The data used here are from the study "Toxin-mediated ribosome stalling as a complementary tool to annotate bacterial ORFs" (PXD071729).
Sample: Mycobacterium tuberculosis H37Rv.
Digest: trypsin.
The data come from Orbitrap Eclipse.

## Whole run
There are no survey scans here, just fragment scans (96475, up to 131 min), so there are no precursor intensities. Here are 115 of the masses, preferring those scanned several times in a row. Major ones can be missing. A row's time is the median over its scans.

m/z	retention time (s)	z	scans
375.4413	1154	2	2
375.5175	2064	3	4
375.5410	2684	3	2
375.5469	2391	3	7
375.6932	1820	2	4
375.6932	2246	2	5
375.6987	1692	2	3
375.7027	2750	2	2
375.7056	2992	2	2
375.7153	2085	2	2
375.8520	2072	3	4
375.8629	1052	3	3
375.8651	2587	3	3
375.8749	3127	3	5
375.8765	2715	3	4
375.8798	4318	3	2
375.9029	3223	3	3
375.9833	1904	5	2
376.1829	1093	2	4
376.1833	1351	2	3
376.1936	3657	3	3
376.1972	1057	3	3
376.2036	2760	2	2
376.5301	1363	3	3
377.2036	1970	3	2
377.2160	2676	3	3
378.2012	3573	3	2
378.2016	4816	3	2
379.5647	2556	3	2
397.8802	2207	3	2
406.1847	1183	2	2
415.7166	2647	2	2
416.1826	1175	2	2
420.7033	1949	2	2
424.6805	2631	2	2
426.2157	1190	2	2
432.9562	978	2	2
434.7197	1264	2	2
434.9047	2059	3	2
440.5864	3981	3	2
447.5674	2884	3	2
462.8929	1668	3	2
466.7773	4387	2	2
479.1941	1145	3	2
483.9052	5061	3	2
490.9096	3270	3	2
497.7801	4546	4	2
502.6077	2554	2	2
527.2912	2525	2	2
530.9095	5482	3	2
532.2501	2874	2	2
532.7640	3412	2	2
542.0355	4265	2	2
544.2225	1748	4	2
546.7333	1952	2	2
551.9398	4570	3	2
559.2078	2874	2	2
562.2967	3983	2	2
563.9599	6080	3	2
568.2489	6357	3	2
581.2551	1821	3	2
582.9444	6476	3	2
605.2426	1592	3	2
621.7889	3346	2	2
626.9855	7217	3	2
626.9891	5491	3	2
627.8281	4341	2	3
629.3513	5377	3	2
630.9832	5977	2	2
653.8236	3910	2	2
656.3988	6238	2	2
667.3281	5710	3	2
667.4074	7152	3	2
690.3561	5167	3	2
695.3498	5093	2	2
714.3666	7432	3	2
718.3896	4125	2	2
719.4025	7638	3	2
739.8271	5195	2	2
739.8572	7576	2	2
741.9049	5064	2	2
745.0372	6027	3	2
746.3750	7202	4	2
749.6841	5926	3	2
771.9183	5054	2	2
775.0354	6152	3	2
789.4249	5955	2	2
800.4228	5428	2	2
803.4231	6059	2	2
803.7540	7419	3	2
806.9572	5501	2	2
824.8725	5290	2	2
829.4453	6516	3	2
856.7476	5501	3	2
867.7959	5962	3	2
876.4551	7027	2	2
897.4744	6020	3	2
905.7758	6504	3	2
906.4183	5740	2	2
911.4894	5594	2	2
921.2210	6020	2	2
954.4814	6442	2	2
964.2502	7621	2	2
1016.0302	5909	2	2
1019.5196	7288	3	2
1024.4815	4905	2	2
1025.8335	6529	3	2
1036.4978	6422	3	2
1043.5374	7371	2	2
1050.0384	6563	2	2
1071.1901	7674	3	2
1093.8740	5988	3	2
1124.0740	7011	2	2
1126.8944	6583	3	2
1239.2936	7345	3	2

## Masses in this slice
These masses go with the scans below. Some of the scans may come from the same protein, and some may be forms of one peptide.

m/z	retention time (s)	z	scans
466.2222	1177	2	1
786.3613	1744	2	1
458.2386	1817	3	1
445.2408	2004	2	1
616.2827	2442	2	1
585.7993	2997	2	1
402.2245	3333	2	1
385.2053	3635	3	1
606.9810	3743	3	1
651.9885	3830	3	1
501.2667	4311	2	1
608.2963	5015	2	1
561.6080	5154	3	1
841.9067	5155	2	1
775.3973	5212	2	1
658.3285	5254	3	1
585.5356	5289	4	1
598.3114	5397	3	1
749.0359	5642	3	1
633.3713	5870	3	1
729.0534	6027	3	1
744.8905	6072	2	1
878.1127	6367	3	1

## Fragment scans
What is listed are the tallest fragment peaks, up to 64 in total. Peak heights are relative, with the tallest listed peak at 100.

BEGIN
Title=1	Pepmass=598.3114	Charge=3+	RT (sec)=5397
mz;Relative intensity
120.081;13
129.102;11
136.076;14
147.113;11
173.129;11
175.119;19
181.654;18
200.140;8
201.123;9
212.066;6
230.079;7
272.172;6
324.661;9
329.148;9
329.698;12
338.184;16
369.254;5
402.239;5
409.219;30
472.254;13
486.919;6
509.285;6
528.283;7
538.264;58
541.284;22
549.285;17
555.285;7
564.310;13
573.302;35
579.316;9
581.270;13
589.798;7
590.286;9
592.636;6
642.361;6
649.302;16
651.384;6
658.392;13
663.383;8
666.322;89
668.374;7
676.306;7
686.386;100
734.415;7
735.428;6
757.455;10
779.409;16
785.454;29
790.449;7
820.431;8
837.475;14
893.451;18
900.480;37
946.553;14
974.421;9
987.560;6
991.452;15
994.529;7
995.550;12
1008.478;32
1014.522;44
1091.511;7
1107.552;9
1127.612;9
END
Peak identities:
175.119 y1 +R
338.184 y2 +Y
409.219 y3 +A
538.264 y4 +E
666.322 y5 +Q
779.409 y6 +L
893.451 y7 +N
1008.478 y8 +D
1107.552 y9 +V
472.254 b4
573.302 b5 +T
686.386 b6 +L
785.454 b7 +V
900.480 b8 +D
1014.522 b9 +N
1127.612 b10 +L
564.310 b10^2
649.302 y5-17
324.661 y5-18^2
991.452 y8-17
555.285 b5-18
668.374 b6-18
658.392 a6
757.455 a7
592.636 p-17^3
230.079 int. DN
329.148 int. VDN
136.076 Imm-Y
Interpretation: SRIDTLVDNLQEAYR
Match probability: 0.99

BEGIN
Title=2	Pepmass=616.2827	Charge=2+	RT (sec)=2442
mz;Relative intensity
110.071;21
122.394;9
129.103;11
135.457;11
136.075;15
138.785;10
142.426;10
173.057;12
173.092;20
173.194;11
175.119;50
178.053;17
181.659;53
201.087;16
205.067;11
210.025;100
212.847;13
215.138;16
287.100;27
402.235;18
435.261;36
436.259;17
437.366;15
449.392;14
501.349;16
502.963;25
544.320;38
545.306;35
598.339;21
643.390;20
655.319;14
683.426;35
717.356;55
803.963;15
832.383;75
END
Peak identities:
175.119 y1 +R
545.306 y5
717.356 y7 +GD
832.383 y8 +D
173.057 b2 +DG
287.100 b4 +GG
Interpretation: DGGGLDGDAAVER
Match probability: 0.99

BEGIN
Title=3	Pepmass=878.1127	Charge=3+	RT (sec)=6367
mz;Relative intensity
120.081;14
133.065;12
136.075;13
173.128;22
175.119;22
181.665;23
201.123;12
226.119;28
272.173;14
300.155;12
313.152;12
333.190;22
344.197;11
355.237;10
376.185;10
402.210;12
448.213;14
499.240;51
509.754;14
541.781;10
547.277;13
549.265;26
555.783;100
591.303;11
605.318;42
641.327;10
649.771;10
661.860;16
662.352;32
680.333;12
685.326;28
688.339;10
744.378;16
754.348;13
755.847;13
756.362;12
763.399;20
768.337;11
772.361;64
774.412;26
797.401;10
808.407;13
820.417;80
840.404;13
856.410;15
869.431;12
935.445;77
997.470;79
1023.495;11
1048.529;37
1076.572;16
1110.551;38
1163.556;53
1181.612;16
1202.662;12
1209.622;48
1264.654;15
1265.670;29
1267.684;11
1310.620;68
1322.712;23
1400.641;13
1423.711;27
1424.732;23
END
Peak identities:
175.119 y1 +R
333.190 y3 +SA
448.213 y4 +D
549.265 y5 +T
662.352 y6 +L
763.399 y7 +T
820.417 y8 +G
935.445 y9 +D
1048.529 y10 +L
1163.556 y11 +D
1310.620 y12 +F
1423.711 y13 +I
402.210 b4
685.326 b7 +PGE
772.361 b8 +S
997.470 b10 +PQ
499.240 b10^2
1110.551 b11 +L
555.783 b11^2
1209.622 b12 +V
605.318 b12^2
1322.712 b13 +I
661.860 b13^2
754.348 b8-18
226.119 int. PQ
313.152 int. SPQ
376.185 int. IFD
120.081 Imm-F
Interpretation: RASSPGESPQLVIFDLDGTLTDSAR
Match probability: 0.99

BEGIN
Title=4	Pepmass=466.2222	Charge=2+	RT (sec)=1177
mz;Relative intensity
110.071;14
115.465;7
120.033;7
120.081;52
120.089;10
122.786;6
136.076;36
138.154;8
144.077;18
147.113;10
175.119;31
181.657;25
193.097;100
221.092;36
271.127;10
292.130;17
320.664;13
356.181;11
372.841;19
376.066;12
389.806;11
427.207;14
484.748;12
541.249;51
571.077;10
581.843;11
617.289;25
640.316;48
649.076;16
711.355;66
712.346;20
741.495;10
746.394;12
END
Peak identities:
175.119 y1 +R
427.207 y3 +HD
541.249 y4 +N
271.127 y4^2
640.316 y5 +V
320.664 y5^2
711.355 y6 +A
356.181 y6^2
221.092 b2 +GY
292.130 b3 +A
193.097 a2
110.071 Imm-H
136.076 Imm-Y
Interpretation: GYAVNHDR
Match probability: 0.99

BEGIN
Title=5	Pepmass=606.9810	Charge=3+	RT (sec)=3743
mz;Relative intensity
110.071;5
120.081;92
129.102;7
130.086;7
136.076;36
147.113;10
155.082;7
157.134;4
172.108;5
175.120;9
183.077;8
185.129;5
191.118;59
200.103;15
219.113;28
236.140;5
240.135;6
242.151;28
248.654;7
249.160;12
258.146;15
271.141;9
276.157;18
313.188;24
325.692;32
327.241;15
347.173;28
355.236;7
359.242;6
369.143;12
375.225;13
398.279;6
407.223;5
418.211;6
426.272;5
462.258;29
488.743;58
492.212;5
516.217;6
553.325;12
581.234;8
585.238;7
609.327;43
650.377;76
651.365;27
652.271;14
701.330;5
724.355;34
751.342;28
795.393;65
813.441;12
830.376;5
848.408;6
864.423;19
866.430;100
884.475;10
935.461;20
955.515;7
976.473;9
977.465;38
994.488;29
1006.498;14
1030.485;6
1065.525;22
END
Peak identities:
175.120 y1 +R
359.242 y3 +IA
248.654 y4^2 +H
553.325 y5 +G
650.377 y6 +P
325.692 y6^2
813.441 y7 +Y
407.223 y7^2
884.475 y8 +A
955.515 y9 +A
581.234 b5
652.271 b6 +A
751.342 b7 +V
864.423 b8 +L
935.461 b9 +A
1006.498 b10 +A
242.151 int. AAV
355.236 int. AAVL
110.071 Imm-H
136.076 Imm-Y
Interpretation: DEQHAAVLAAYPGHIAR
Match probability: 0.99
Likely co-fragmented peptide: FAQAADFSVEK (2+), giving y1 147.113, b2 219.113, y2 276.157, b3 347.173, y3 375.225, b4 418.211, y4 462.258, y5 609.327, y6 724.355, y7 795.393, y8 866.430, y9 994.488, y10 1065.525

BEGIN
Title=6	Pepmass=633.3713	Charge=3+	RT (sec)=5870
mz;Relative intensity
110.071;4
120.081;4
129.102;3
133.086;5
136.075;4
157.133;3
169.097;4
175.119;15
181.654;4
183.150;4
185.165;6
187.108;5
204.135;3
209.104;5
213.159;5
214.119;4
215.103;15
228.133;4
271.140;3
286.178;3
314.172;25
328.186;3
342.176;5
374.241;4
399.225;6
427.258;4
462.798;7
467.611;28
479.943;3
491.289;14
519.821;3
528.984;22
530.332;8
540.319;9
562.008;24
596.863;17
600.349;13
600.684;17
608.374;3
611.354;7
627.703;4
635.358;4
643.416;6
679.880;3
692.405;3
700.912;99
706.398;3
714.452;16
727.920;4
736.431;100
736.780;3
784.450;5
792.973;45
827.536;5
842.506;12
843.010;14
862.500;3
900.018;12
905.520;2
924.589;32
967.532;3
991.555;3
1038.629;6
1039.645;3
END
Peak identities:
175.119 y1 +R
611.354 y5
540.319 y9^2
596.863 y10^2 +L
700.912 y12^2 +HA
736.431 y13^2 +A
792.973 y14^2 +L
528.984 y14^3
842.506 y15^2 +V
562.008 y15^3
900.018 y16^2 +D
600.349 y16^3
215.103 b2 +VD
314.172 b3 +V
427.258 b4 +L
635.358 b6 +AH
862.500 b16^2
692.405 y12-17^2
727.920 y13-17^2
187.108 a2
286.178 a3
627.703 p-17^3
185.165 int. VL-28
209.104 int. AH
213.159 int. VL
328.186 int. DVL
399.225 int. DVLA
110.071 Imm-H
600.684 y16^3+i
843.010 y15^2+i
Interpretation: VDVLAHALAQLRPLPER
Match probability: 0.99

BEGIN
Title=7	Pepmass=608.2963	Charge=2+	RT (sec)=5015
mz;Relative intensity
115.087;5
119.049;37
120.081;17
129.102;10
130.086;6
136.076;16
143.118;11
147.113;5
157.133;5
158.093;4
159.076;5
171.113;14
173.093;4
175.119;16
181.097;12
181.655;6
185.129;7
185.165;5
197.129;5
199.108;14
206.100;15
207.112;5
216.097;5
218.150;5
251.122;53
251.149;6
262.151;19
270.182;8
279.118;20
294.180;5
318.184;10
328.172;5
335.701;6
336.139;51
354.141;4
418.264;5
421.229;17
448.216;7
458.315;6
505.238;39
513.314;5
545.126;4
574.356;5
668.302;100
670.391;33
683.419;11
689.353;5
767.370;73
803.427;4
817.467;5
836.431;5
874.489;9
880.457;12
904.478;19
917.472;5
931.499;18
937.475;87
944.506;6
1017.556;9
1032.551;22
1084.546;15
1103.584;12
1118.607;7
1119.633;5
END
Peak identities:
175.119 y1 +R
262.151 y2 +S
448.216 y4 +GE
505.238 y5 +G
668.302 y6 +Y
767.370 y7 +V
880.457 y8 +L
937.475 y9 +G
1084.546 y10 +F
279.118 b2 +MF
336.139 b3 +G
158.093 y1-17
251.122 a2
143.118 int. GL-28
171.113 int. GL
270.182 int. GLV
318.184 int. FGL
120.081 Imm-F
136.076 Imm-Y
Interpretation: MFGLVYGGESR
Match probability: 0.99

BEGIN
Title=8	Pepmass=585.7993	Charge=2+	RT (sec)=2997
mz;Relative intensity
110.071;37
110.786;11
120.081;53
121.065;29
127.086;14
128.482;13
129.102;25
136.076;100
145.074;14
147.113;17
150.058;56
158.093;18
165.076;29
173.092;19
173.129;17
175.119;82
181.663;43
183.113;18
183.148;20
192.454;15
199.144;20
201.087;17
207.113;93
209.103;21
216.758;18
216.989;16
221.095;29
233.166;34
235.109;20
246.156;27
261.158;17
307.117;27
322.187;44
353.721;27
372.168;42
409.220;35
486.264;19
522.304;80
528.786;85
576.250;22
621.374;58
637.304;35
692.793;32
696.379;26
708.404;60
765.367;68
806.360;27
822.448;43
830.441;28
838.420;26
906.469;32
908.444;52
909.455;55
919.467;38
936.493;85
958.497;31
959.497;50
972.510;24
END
Peak identities:
175.119 y1 +R
246.156 y2 +A
409.220 y3 +Y
522.304 y4 +I
621.374 y5 +V
708.404 y6 +S
822.448 y7 +N
936.493 y8 +N
235.109 b2 +AY
158.093 y1-17
919.467 y8-17
207.113 a2
136.076 Imm-Y
Interpretation: AYNNSVIYAR
Match probability: 0.99

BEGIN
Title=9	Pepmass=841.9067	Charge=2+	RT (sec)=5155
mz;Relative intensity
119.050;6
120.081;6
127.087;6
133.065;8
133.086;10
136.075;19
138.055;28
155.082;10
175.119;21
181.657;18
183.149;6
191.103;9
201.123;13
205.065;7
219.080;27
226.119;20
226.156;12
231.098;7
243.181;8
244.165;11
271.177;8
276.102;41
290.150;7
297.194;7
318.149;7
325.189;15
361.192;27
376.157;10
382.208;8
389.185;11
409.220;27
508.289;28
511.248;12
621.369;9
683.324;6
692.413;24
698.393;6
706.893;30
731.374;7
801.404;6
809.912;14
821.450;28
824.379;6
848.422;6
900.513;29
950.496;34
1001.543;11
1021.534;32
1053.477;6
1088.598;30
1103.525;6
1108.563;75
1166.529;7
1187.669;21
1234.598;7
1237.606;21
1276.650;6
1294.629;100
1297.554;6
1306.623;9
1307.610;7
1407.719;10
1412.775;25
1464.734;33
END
Peak identities:
175.119 y1 +R
409.220 y3 +AY
508.289 y4 +V
621.369 y5 +I
692.413 y6 +A
821.450 y7 +E
950.496 y8 +E
1021.534 y9 +A
1108.563 y10 +S
1237.606 y11 +E
1294.629 y12 +G
1407.719 y13 +L
1464.734 y14 +G
219.080 b2 +AM[Oxidation]
276.102 b3 +G
389.185 b4 +L
155.082 b2-64
325.189 b4-64
382.208 b5-64
511.248 b6-64
361.192 a4
809.912 p-64^2
205.065 int. M[Oxidation]G
318.149 int. M[Oxidation]GL
136.075 Imm-Y
Interpretation: AM[Oxidation]GLGESAEEAIVAYR
Match probability: 0.99

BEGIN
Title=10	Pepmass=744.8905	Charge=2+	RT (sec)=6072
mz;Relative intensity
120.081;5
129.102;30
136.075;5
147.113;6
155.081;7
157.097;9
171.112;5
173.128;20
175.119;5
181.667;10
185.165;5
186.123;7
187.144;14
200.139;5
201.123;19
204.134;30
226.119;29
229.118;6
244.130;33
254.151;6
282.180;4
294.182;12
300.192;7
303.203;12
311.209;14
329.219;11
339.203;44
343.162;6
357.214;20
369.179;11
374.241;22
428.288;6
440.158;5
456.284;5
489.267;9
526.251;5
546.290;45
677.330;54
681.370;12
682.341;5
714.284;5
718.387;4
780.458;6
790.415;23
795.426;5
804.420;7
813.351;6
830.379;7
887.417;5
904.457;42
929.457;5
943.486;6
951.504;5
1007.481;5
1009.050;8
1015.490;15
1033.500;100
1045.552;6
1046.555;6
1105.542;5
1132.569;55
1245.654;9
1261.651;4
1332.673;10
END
Peak identities:
147.113 y1 +K
204.134 y2 +G
303.203 y3 +V
374.241 y4 +A
489.267 y5 +D
546.290 y6 +G
677.330 y7 +M
790.415 y8 +L
904.457 y9 +N
1033.500 y10 +E
1132.569 y11 +V
1245.654 y12 +L
1332.673 y13 +S
157.097 b2 +GV
244.130 b3 +S
357.214 b4 +L
456.284 b5 +V
943.486 b9
186.123 y2-18
1015.490 y10-18
226.119 b3-18
339.203 b4-18
682.341 b7-17
795.426 b8-17
129.102 a2
329.219 a4
428.288 a5
171.112 int. AV
173.128 int. SL-28
201.123 int. SL
229.118 int. VE
282.180 int. VSL-18
300.192 int. VSL
343.162 int. VEN
Interpretation: GVSLVENLMGDAVGK
Match probability: 0.99

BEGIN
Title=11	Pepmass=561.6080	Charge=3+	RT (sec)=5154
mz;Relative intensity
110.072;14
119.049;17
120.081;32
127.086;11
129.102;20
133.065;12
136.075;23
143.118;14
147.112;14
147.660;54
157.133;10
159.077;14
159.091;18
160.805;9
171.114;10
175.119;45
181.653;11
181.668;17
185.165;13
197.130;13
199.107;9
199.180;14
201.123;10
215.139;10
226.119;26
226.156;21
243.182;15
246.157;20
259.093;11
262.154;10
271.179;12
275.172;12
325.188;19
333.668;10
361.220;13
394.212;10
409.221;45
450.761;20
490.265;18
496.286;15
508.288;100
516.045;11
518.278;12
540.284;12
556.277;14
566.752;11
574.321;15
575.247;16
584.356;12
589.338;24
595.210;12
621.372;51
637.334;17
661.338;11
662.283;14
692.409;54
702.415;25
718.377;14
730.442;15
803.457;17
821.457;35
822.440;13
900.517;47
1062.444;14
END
The same neutral mass as scan 9, at another charge and at about the same time. Shared peaks include that scan's y1, y3, y4, y5, y6 and y7.
Peak identities:
175.119 y1 +R
409.221 y3 +AY
508.288 y4 +V
621.372 y5 +I
692.409 y6 +A
821.457 y7 +E
575.247 b6
662.283 b7 +S
1062.444 b11
325.188 b4-64
136.075 Imm-Y
Interpretation: AM[Oxidation]GLGESAEEAIVAYR
Match probability: 0.99

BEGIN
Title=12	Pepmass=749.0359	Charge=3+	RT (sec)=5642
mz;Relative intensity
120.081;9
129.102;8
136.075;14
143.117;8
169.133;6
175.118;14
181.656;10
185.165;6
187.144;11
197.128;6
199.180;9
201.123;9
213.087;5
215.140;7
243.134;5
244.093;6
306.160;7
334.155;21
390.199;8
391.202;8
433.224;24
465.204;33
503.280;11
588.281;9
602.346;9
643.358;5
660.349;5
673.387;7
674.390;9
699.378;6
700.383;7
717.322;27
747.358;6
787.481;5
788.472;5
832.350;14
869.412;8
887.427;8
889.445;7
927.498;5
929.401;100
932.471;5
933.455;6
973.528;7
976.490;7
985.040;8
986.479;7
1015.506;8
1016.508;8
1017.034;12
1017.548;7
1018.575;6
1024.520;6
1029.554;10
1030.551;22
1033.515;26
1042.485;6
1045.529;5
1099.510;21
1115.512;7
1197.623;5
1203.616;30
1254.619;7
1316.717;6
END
Peak identities:
175.118 y1 +R
588.281 y4 +SYY
717.322 y5 +E
832.350 y6 +D
929.401 y7 +P
465.204 y7^2
1042.485 y8 +L
1099.510 y9 +G
660.349 b5
889.445 b7 +TQ
976.490 b8 +S
1033.515 b9 +G
1203.616 b11 +IG
1316.717 b12 +L
1015.506 b9-18
213.087 int. PD
120.081 Imm-F
136.075 Imm-Y
1016.508 b9-18+i
Interpretation: YLVHFTQSGIGLPDESYYR
Match probability: 0.99
Likely co-fragmented peptide: IIAQEDDTVEVGGELAVIGDAK (3+), giving y4 390.199, y5 503.280, y7 673.387, y11 1029.554

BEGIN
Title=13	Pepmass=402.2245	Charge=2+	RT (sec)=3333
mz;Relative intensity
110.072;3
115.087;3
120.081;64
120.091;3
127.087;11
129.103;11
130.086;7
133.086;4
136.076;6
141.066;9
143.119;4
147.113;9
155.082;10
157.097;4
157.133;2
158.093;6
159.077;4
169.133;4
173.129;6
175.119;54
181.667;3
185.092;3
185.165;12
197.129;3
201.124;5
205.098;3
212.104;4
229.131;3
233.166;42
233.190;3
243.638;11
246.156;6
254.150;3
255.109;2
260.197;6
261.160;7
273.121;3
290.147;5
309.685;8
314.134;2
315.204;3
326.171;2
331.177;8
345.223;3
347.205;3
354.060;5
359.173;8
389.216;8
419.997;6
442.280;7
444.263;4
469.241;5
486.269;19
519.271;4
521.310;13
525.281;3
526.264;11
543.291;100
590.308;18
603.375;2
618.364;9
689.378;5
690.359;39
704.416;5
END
Peak identities:
175.119 y1 +R
290.147 y2 +D
389.216 y3 +V
486.269 y4 +P
243.638 y4^2
543.291 y5 +G
690.359 y6 +F
261.160 b2 +LF
158.093 y1-17
273.121 y2-17
469.241 y4-17
525.281 y5-18
526.264 y5-17
233.166 a2
127.087 int. GP-28
155.082 int. GP
169.133 int. PV-28
197.129 int. PV
205.098 int. FG
254.150 int. GPV
120.081 Imm-F
Interpretation: LFGPVDR
Match probability: 0.99

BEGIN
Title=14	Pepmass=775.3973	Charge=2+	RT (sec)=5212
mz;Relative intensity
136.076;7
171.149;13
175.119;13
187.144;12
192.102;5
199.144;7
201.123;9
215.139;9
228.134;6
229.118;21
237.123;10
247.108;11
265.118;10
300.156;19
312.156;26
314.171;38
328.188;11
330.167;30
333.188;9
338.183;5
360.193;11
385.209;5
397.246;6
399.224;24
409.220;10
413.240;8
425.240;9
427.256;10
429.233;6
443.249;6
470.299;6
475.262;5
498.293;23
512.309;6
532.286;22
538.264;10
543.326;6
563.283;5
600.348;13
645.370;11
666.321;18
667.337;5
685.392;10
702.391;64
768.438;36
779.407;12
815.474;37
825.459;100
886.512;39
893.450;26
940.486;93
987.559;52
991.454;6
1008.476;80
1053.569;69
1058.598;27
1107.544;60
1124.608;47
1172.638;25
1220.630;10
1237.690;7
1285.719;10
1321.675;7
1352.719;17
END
Against scan 1, this peptide measures about 243.13 Da lighter. Recurring here: scan 1's y2, y3, y4, y5, y6, y7, y8 and y9. Moved by the same mass: scan 1's b4 to 229.118 (b2 here), b5 to 330.167 (b3 here), b6 to 443.249 (b4 here).
Peak identities:
175.119 y1 +R
338.183 y2 +Y
409.220 y3 +A
538.264 y4 +E
666.321 y5 +Q
779.407 y6 +L
893.450 y7 +N
1008.476 y8 +D
1107.544 y9 +V
1220.630 y10 +L
1321.675 y11 +T
229.118 b2 +ID
330.167 b3 +T
443.249 b4 +L
991.454 y8-17
312.156 b3-18
425.240 b4-18
201.123 a2
328.188 int. LVD
429.233 int. DTLV
136.076 Imm-Y
Interpretation: IDTLVDNLQEAYR
Match probability: 0.99
Likely co-fragmented peptide: VVDLAIDGPAGPIGTR (2+), giving b2 199.144, b3 314.171, y3 333.188, b4 427.256, b5 498.293, y5 543.326, y6 600.348, y8 768.438, y9 825.459, y10 940.486, y11 1053.569, y12 1124.608, y13 1237.690, y14 1352.719

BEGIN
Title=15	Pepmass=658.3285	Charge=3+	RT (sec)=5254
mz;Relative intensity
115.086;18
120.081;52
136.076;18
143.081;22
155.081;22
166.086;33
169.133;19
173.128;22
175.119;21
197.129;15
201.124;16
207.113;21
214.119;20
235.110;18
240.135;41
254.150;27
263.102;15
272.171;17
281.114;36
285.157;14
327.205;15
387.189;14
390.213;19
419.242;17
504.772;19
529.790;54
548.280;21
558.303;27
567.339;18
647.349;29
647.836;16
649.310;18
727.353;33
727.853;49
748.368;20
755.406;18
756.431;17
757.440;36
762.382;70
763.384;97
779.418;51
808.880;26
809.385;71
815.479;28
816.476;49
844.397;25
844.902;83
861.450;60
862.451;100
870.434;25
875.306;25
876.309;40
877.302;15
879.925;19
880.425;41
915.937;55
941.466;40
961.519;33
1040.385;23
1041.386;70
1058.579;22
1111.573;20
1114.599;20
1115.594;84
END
Peak identities: no ion series assigned
Interpretation: no reliable match

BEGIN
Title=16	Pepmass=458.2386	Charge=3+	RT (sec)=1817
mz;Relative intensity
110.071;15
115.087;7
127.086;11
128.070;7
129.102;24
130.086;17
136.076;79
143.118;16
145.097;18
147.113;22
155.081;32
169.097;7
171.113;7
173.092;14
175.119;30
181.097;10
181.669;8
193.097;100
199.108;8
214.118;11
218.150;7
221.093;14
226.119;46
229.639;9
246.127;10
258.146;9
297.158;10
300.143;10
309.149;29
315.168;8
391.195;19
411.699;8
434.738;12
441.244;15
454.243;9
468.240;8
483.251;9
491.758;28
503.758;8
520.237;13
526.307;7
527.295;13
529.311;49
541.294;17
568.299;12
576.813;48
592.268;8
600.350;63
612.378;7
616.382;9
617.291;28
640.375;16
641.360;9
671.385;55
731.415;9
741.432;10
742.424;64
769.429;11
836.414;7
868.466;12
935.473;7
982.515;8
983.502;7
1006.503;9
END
Against scan 4, the neutral mass is about 441.26 Da heavier. Shared peaks include scan 4's b2. Shifted by that mass, divided by the ion's charge: that scan's y1 to 616.382 (y5 here), y3 to 868.466 (y7 here), y4 to 982.515 (y8 here), y4^2 to 491.758 (y8^2 here), y5^2 to 541.294 (y9^2 here).
Peak identities:
147.113 y1 +K
218.150 y2 +A
616.382 y5 +REL
731.415 y6 +D
868.466 y7 +H
434.738 y7^2
982.515 y8 +N
491.758 y8^2
541.294 y9^2 +V
576.813 y10^2 +A
221.093 b2 +GY
391.195 b4 +AV
129.102 y1-18
130.086 y1-17
483.251 y8-17^2
568.299 y10-17^2
193.097 a2
110.071 Imm-H
136.076 Imm-Y
Interpretation: GYAVNHDRELAK
Match probability: 0.99
Likely co-fragmented peptide: ATAAAAPSVR (2+), giving b2 173.092, y1 175.119, b4 315.168, y5 529.311, y6 600.350, y7 671.385, y8 742.424

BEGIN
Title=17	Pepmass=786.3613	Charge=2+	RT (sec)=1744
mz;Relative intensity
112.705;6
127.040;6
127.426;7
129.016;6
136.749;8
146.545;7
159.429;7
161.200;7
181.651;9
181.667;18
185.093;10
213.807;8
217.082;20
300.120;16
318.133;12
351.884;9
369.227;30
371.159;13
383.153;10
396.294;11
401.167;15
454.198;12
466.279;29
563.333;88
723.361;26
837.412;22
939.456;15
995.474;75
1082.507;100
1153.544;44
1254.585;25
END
Peak identities:
369.227 y3 +PPR
466.279 y4 +P
563.333 y5 +P
723.361 y6 +C[Carbamidomethyl]
837.412 y7 +N
995.474 y9 +GT
1082.507 y10 +S
1153.544 y11 +A
1254.585 y12 +T
217.082 b2 +TD
318.133 b3 +T
300.120 b3-18
401.167 b4-18
Interpretation: TDTTASGTNC[Carbamidomethyl]PPPPR
Match probability: 0.99

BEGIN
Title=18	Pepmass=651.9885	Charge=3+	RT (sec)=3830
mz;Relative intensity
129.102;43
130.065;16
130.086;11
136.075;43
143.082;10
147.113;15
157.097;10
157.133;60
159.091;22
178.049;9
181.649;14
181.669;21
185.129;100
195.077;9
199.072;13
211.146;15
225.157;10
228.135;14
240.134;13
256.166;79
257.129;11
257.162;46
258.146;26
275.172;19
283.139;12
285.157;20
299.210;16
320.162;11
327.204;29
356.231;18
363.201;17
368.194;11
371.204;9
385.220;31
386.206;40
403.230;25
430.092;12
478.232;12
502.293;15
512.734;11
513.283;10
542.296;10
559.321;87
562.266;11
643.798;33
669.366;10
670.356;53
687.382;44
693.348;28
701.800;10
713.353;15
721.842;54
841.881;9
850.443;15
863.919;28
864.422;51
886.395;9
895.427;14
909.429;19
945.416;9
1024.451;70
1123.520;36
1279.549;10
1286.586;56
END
Peak identities:
363.201 y3 +STR
478.232 y4 +D
693.348 y6 +SK
909.429 y8 +TD
1024.451 y9 +D
512.734 y9^2
1123.520 y10 +V
562.266 y10^2
1286.586 y11 +Y
643.798 y11^2
721.842 y13^2 +GV
863.919 y17^2
228.135 b3 +AGV
285.157 b4 +G
257.162 a4
320.162 int. GVY
327.204 int. GIGV
136.075 Imm-Y
864.422 y17^2+i
Interpretation: AGVGGGIGVYVDTDSKDSTR
Match probability: 0.99

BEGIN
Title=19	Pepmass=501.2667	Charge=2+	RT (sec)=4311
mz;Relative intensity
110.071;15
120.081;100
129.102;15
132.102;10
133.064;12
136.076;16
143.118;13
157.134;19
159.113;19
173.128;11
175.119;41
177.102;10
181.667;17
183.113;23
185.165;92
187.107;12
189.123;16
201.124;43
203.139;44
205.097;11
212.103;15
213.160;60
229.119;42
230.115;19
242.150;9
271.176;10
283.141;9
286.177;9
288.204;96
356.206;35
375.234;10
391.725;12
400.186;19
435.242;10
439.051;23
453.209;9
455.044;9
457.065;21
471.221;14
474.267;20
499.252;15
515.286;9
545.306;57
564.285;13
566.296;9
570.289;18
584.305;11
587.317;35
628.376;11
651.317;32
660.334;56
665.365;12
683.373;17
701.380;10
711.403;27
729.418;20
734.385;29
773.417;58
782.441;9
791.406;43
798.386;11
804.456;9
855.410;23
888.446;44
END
Peak identities:
175.119 y1 +R
288.204 y2 +L
474.267 y4 +AD
545.306 y5 +A
660.334 y6 +D
773.417 y7 +L
888.446 y8 +D
229.119 b2 +LD
271.176 y2-17
201.124 a2
Interpretation: LDLDAADLR
Match probability: 0.99
Likely co-fragmented peptide: FGFSEIM[Oxidation]R (2+), giving b2 205.097, y3 435.242, y4 564.285, y5 651.317, y6 798.386, y7 855.410

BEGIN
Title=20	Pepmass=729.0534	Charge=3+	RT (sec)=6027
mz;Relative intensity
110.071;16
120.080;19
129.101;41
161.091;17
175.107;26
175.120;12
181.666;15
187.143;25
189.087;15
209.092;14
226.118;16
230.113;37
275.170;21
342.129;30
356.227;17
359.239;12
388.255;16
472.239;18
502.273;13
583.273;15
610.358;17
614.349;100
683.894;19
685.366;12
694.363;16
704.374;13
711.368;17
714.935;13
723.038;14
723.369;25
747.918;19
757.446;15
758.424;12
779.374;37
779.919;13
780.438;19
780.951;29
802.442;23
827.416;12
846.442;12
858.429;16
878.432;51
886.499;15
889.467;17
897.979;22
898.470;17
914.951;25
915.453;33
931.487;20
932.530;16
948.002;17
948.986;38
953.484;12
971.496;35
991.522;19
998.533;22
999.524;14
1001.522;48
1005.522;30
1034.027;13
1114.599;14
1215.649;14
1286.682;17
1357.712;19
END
Peak identities:
175.107 y2 +GV
757.446 y7
886.499 y8 +E
1001.522 y9 +D
1114.599 y10 +I
1215.649 y11 +T
1286.682 y12 +A
1357.712 y13 +A
948.002 y18^2
998.533 y19^2 +T
189.087 b2 +TS
827.416 b8
898.470 b9 +A
948.986 b18^2
1005.522 b19^2 +L
1034.027 b20^2 +G
472.239 b5-18
161.091 a2
723.038 p-17^3
110.071 Imm-H
723.369 p-17^3+i
Interpretation: TSTTVVTHAATIDELREALGV picked at isotope +1
Match probability: 0.99

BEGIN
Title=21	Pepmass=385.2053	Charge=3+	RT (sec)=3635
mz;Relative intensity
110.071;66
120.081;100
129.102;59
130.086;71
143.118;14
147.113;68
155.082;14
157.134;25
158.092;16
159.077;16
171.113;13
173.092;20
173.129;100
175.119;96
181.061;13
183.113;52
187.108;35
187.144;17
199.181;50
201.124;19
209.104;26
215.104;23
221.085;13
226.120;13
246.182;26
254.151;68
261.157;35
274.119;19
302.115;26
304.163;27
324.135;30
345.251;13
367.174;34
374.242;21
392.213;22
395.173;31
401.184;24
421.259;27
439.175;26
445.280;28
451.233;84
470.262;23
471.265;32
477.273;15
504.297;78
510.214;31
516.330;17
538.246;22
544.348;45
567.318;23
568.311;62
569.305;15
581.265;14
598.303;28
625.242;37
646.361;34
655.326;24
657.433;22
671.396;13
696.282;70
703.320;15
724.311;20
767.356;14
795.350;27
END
Peak identities:
147.113 y1 +K
246.182 y2 +V
345.251 y3 +V
173.129 y3^2
646.361 y5 +WD
392.213 y6^2 +H
129.102 y1-18
130.086 y1-17
157.134 a2
110.071 Imm-H
Interpretation: LADAHWDVVK
Match probability: 0.99

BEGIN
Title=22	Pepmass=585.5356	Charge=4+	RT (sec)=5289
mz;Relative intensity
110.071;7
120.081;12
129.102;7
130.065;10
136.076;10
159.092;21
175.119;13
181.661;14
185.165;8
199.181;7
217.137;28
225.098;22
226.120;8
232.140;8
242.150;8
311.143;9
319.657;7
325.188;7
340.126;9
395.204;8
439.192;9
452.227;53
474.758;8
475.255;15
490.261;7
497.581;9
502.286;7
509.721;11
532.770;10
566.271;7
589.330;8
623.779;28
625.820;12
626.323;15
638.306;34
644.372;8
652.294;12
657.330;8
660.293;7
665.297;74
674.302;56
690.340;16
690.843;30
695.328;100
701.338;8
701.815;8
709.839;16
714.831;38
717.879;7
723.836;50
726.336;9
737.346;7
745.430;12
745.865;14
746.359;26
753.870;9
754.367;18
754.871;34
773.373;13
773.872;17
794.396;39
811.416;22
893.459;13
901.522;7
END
Peak identities:
175.119 y1 +R
232.140 y2 +G
395.204 y3 +Y
452.227 y4 +G
638.306 y5 +W
319.657 y5^2
695.328 y6 +G
794.396 y7 +V
893.459 y8 +V
225.098 b2 +SH
340.126 b3 +D
439.192 b4 +V
509.721 b11^2
623.779 b13^2 +ID
674.302 b14^2 +T
723.836 b15^2 +V
773.373 b16^2 +V
311.143 y5-17^2
665.297 b14-18^2
714.831 b15-18^2
110.071 Imm-H
136.076 Imm-Y
159.092 Imm-W
773.872 b16^2+i
Interpretation: SHDVDGAAAHGIDTVVVGWGYGR
Match probability: 0.99

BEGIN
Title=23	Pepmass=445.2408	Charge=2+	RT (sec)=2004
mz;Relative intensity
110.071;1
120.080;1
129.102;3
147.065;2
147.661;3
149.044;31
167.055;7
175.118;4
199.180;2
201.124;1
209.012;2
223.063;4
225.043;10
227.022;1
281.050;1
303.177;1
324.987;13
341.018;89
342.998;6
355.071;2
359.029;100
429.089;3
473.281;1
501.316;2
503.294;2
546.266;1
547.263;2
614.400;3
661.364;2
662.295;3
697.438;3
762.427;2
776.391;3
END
Peak identities:
175.118 y1 +R
503.294 y5
661.364 y7 +GT
776.391 y8 +D
201.124 a2
Interpretation: LDGTGGTLR
Match probability: 0.80

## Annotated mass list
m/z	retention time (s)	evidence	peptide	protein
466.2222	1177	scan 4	GYAVNHDR	zmp1
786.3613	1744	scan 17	TDTTASGTNC[Carbamidomethyl]PPPPR	ptkA
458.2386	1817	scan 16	GYAVNHDRELAK	zmp1
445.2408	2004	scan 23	LDGTGGTLR (uncertain)	lpqU, if the peptide is right
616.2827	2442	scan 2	DGGGLDGDAAVER	lpqU
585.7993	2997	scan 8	AYNNSVIYAR	lpqU
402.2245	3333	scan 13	LFGPVDR	zmp1
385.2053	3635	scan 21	LADAHWDVVK	zmp1
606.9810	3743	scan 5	DEQHAAVLAAYPGHIAR	zmp1
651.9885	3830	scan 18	AGVGGGIGVYVDTDSKDSTR	zmp1
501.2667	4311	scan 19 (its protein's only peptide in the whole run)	LDLDAADLR	Rv0792c (rests on one peptide)
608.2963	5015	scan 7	MFGLVYGGESR	zmp1
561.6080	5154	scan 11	AM[Oxidation]GLGESAEEAIVAYR	ptkA
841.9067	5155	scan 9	AM[Oxidation]GLGESAEEAIVAYR	ptkA
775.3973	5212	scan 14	IDTLVDNLQEAYR	zmp1
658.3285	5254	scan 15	not assigned	-
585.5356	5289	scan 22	SHDVDGAAAHGIDTVVVGWGYGR	ptkA
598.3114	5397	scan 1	SRIDTLVDNLQEAYR	zmp1
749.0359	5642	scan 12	YLVHFTQSGIGLPDESYYR	zmp1
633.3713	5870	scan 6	VDVLAHALAQLRPLPER	ptkA
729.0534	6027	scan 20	TSTTVVTHAATIDELREALGV picked at isotope +1	ptkA
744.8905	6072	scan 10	GVSLVENLMGDAVGK	zmp1
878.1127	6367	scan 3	RASSPGESPQLVIFDLDGTLTDSAR	ptkA

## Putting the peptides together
- Scans 1, 4, 5, 7, 10, 12, 13, 14, 16, 18 and 21: 11 peptides of Probable zinc metalloprotease Zmp1 (zmp1, I6X8R2). These scans cover residues 127-193, 209-218, 328-342, 355-369 and 423-441 of its 663 residues.
- Scans 2 and 8: 2 peptides of Probable conserved lipoprotein LpqU (lpqU, P96378). These scans cover residues 147-159 and 219-228 of its 243 residues. Scan 23 may belong here too.
- Scans 3, 6, 9, 11, 17, 20 and 22: 6 peptides of Tyrosine-protein kinase PtkA (ptkA, P9WPI9). These scans cover residues 52-66, 71-95, 132-147, 218-234, 242-264 and 271-291 of its 291 residues.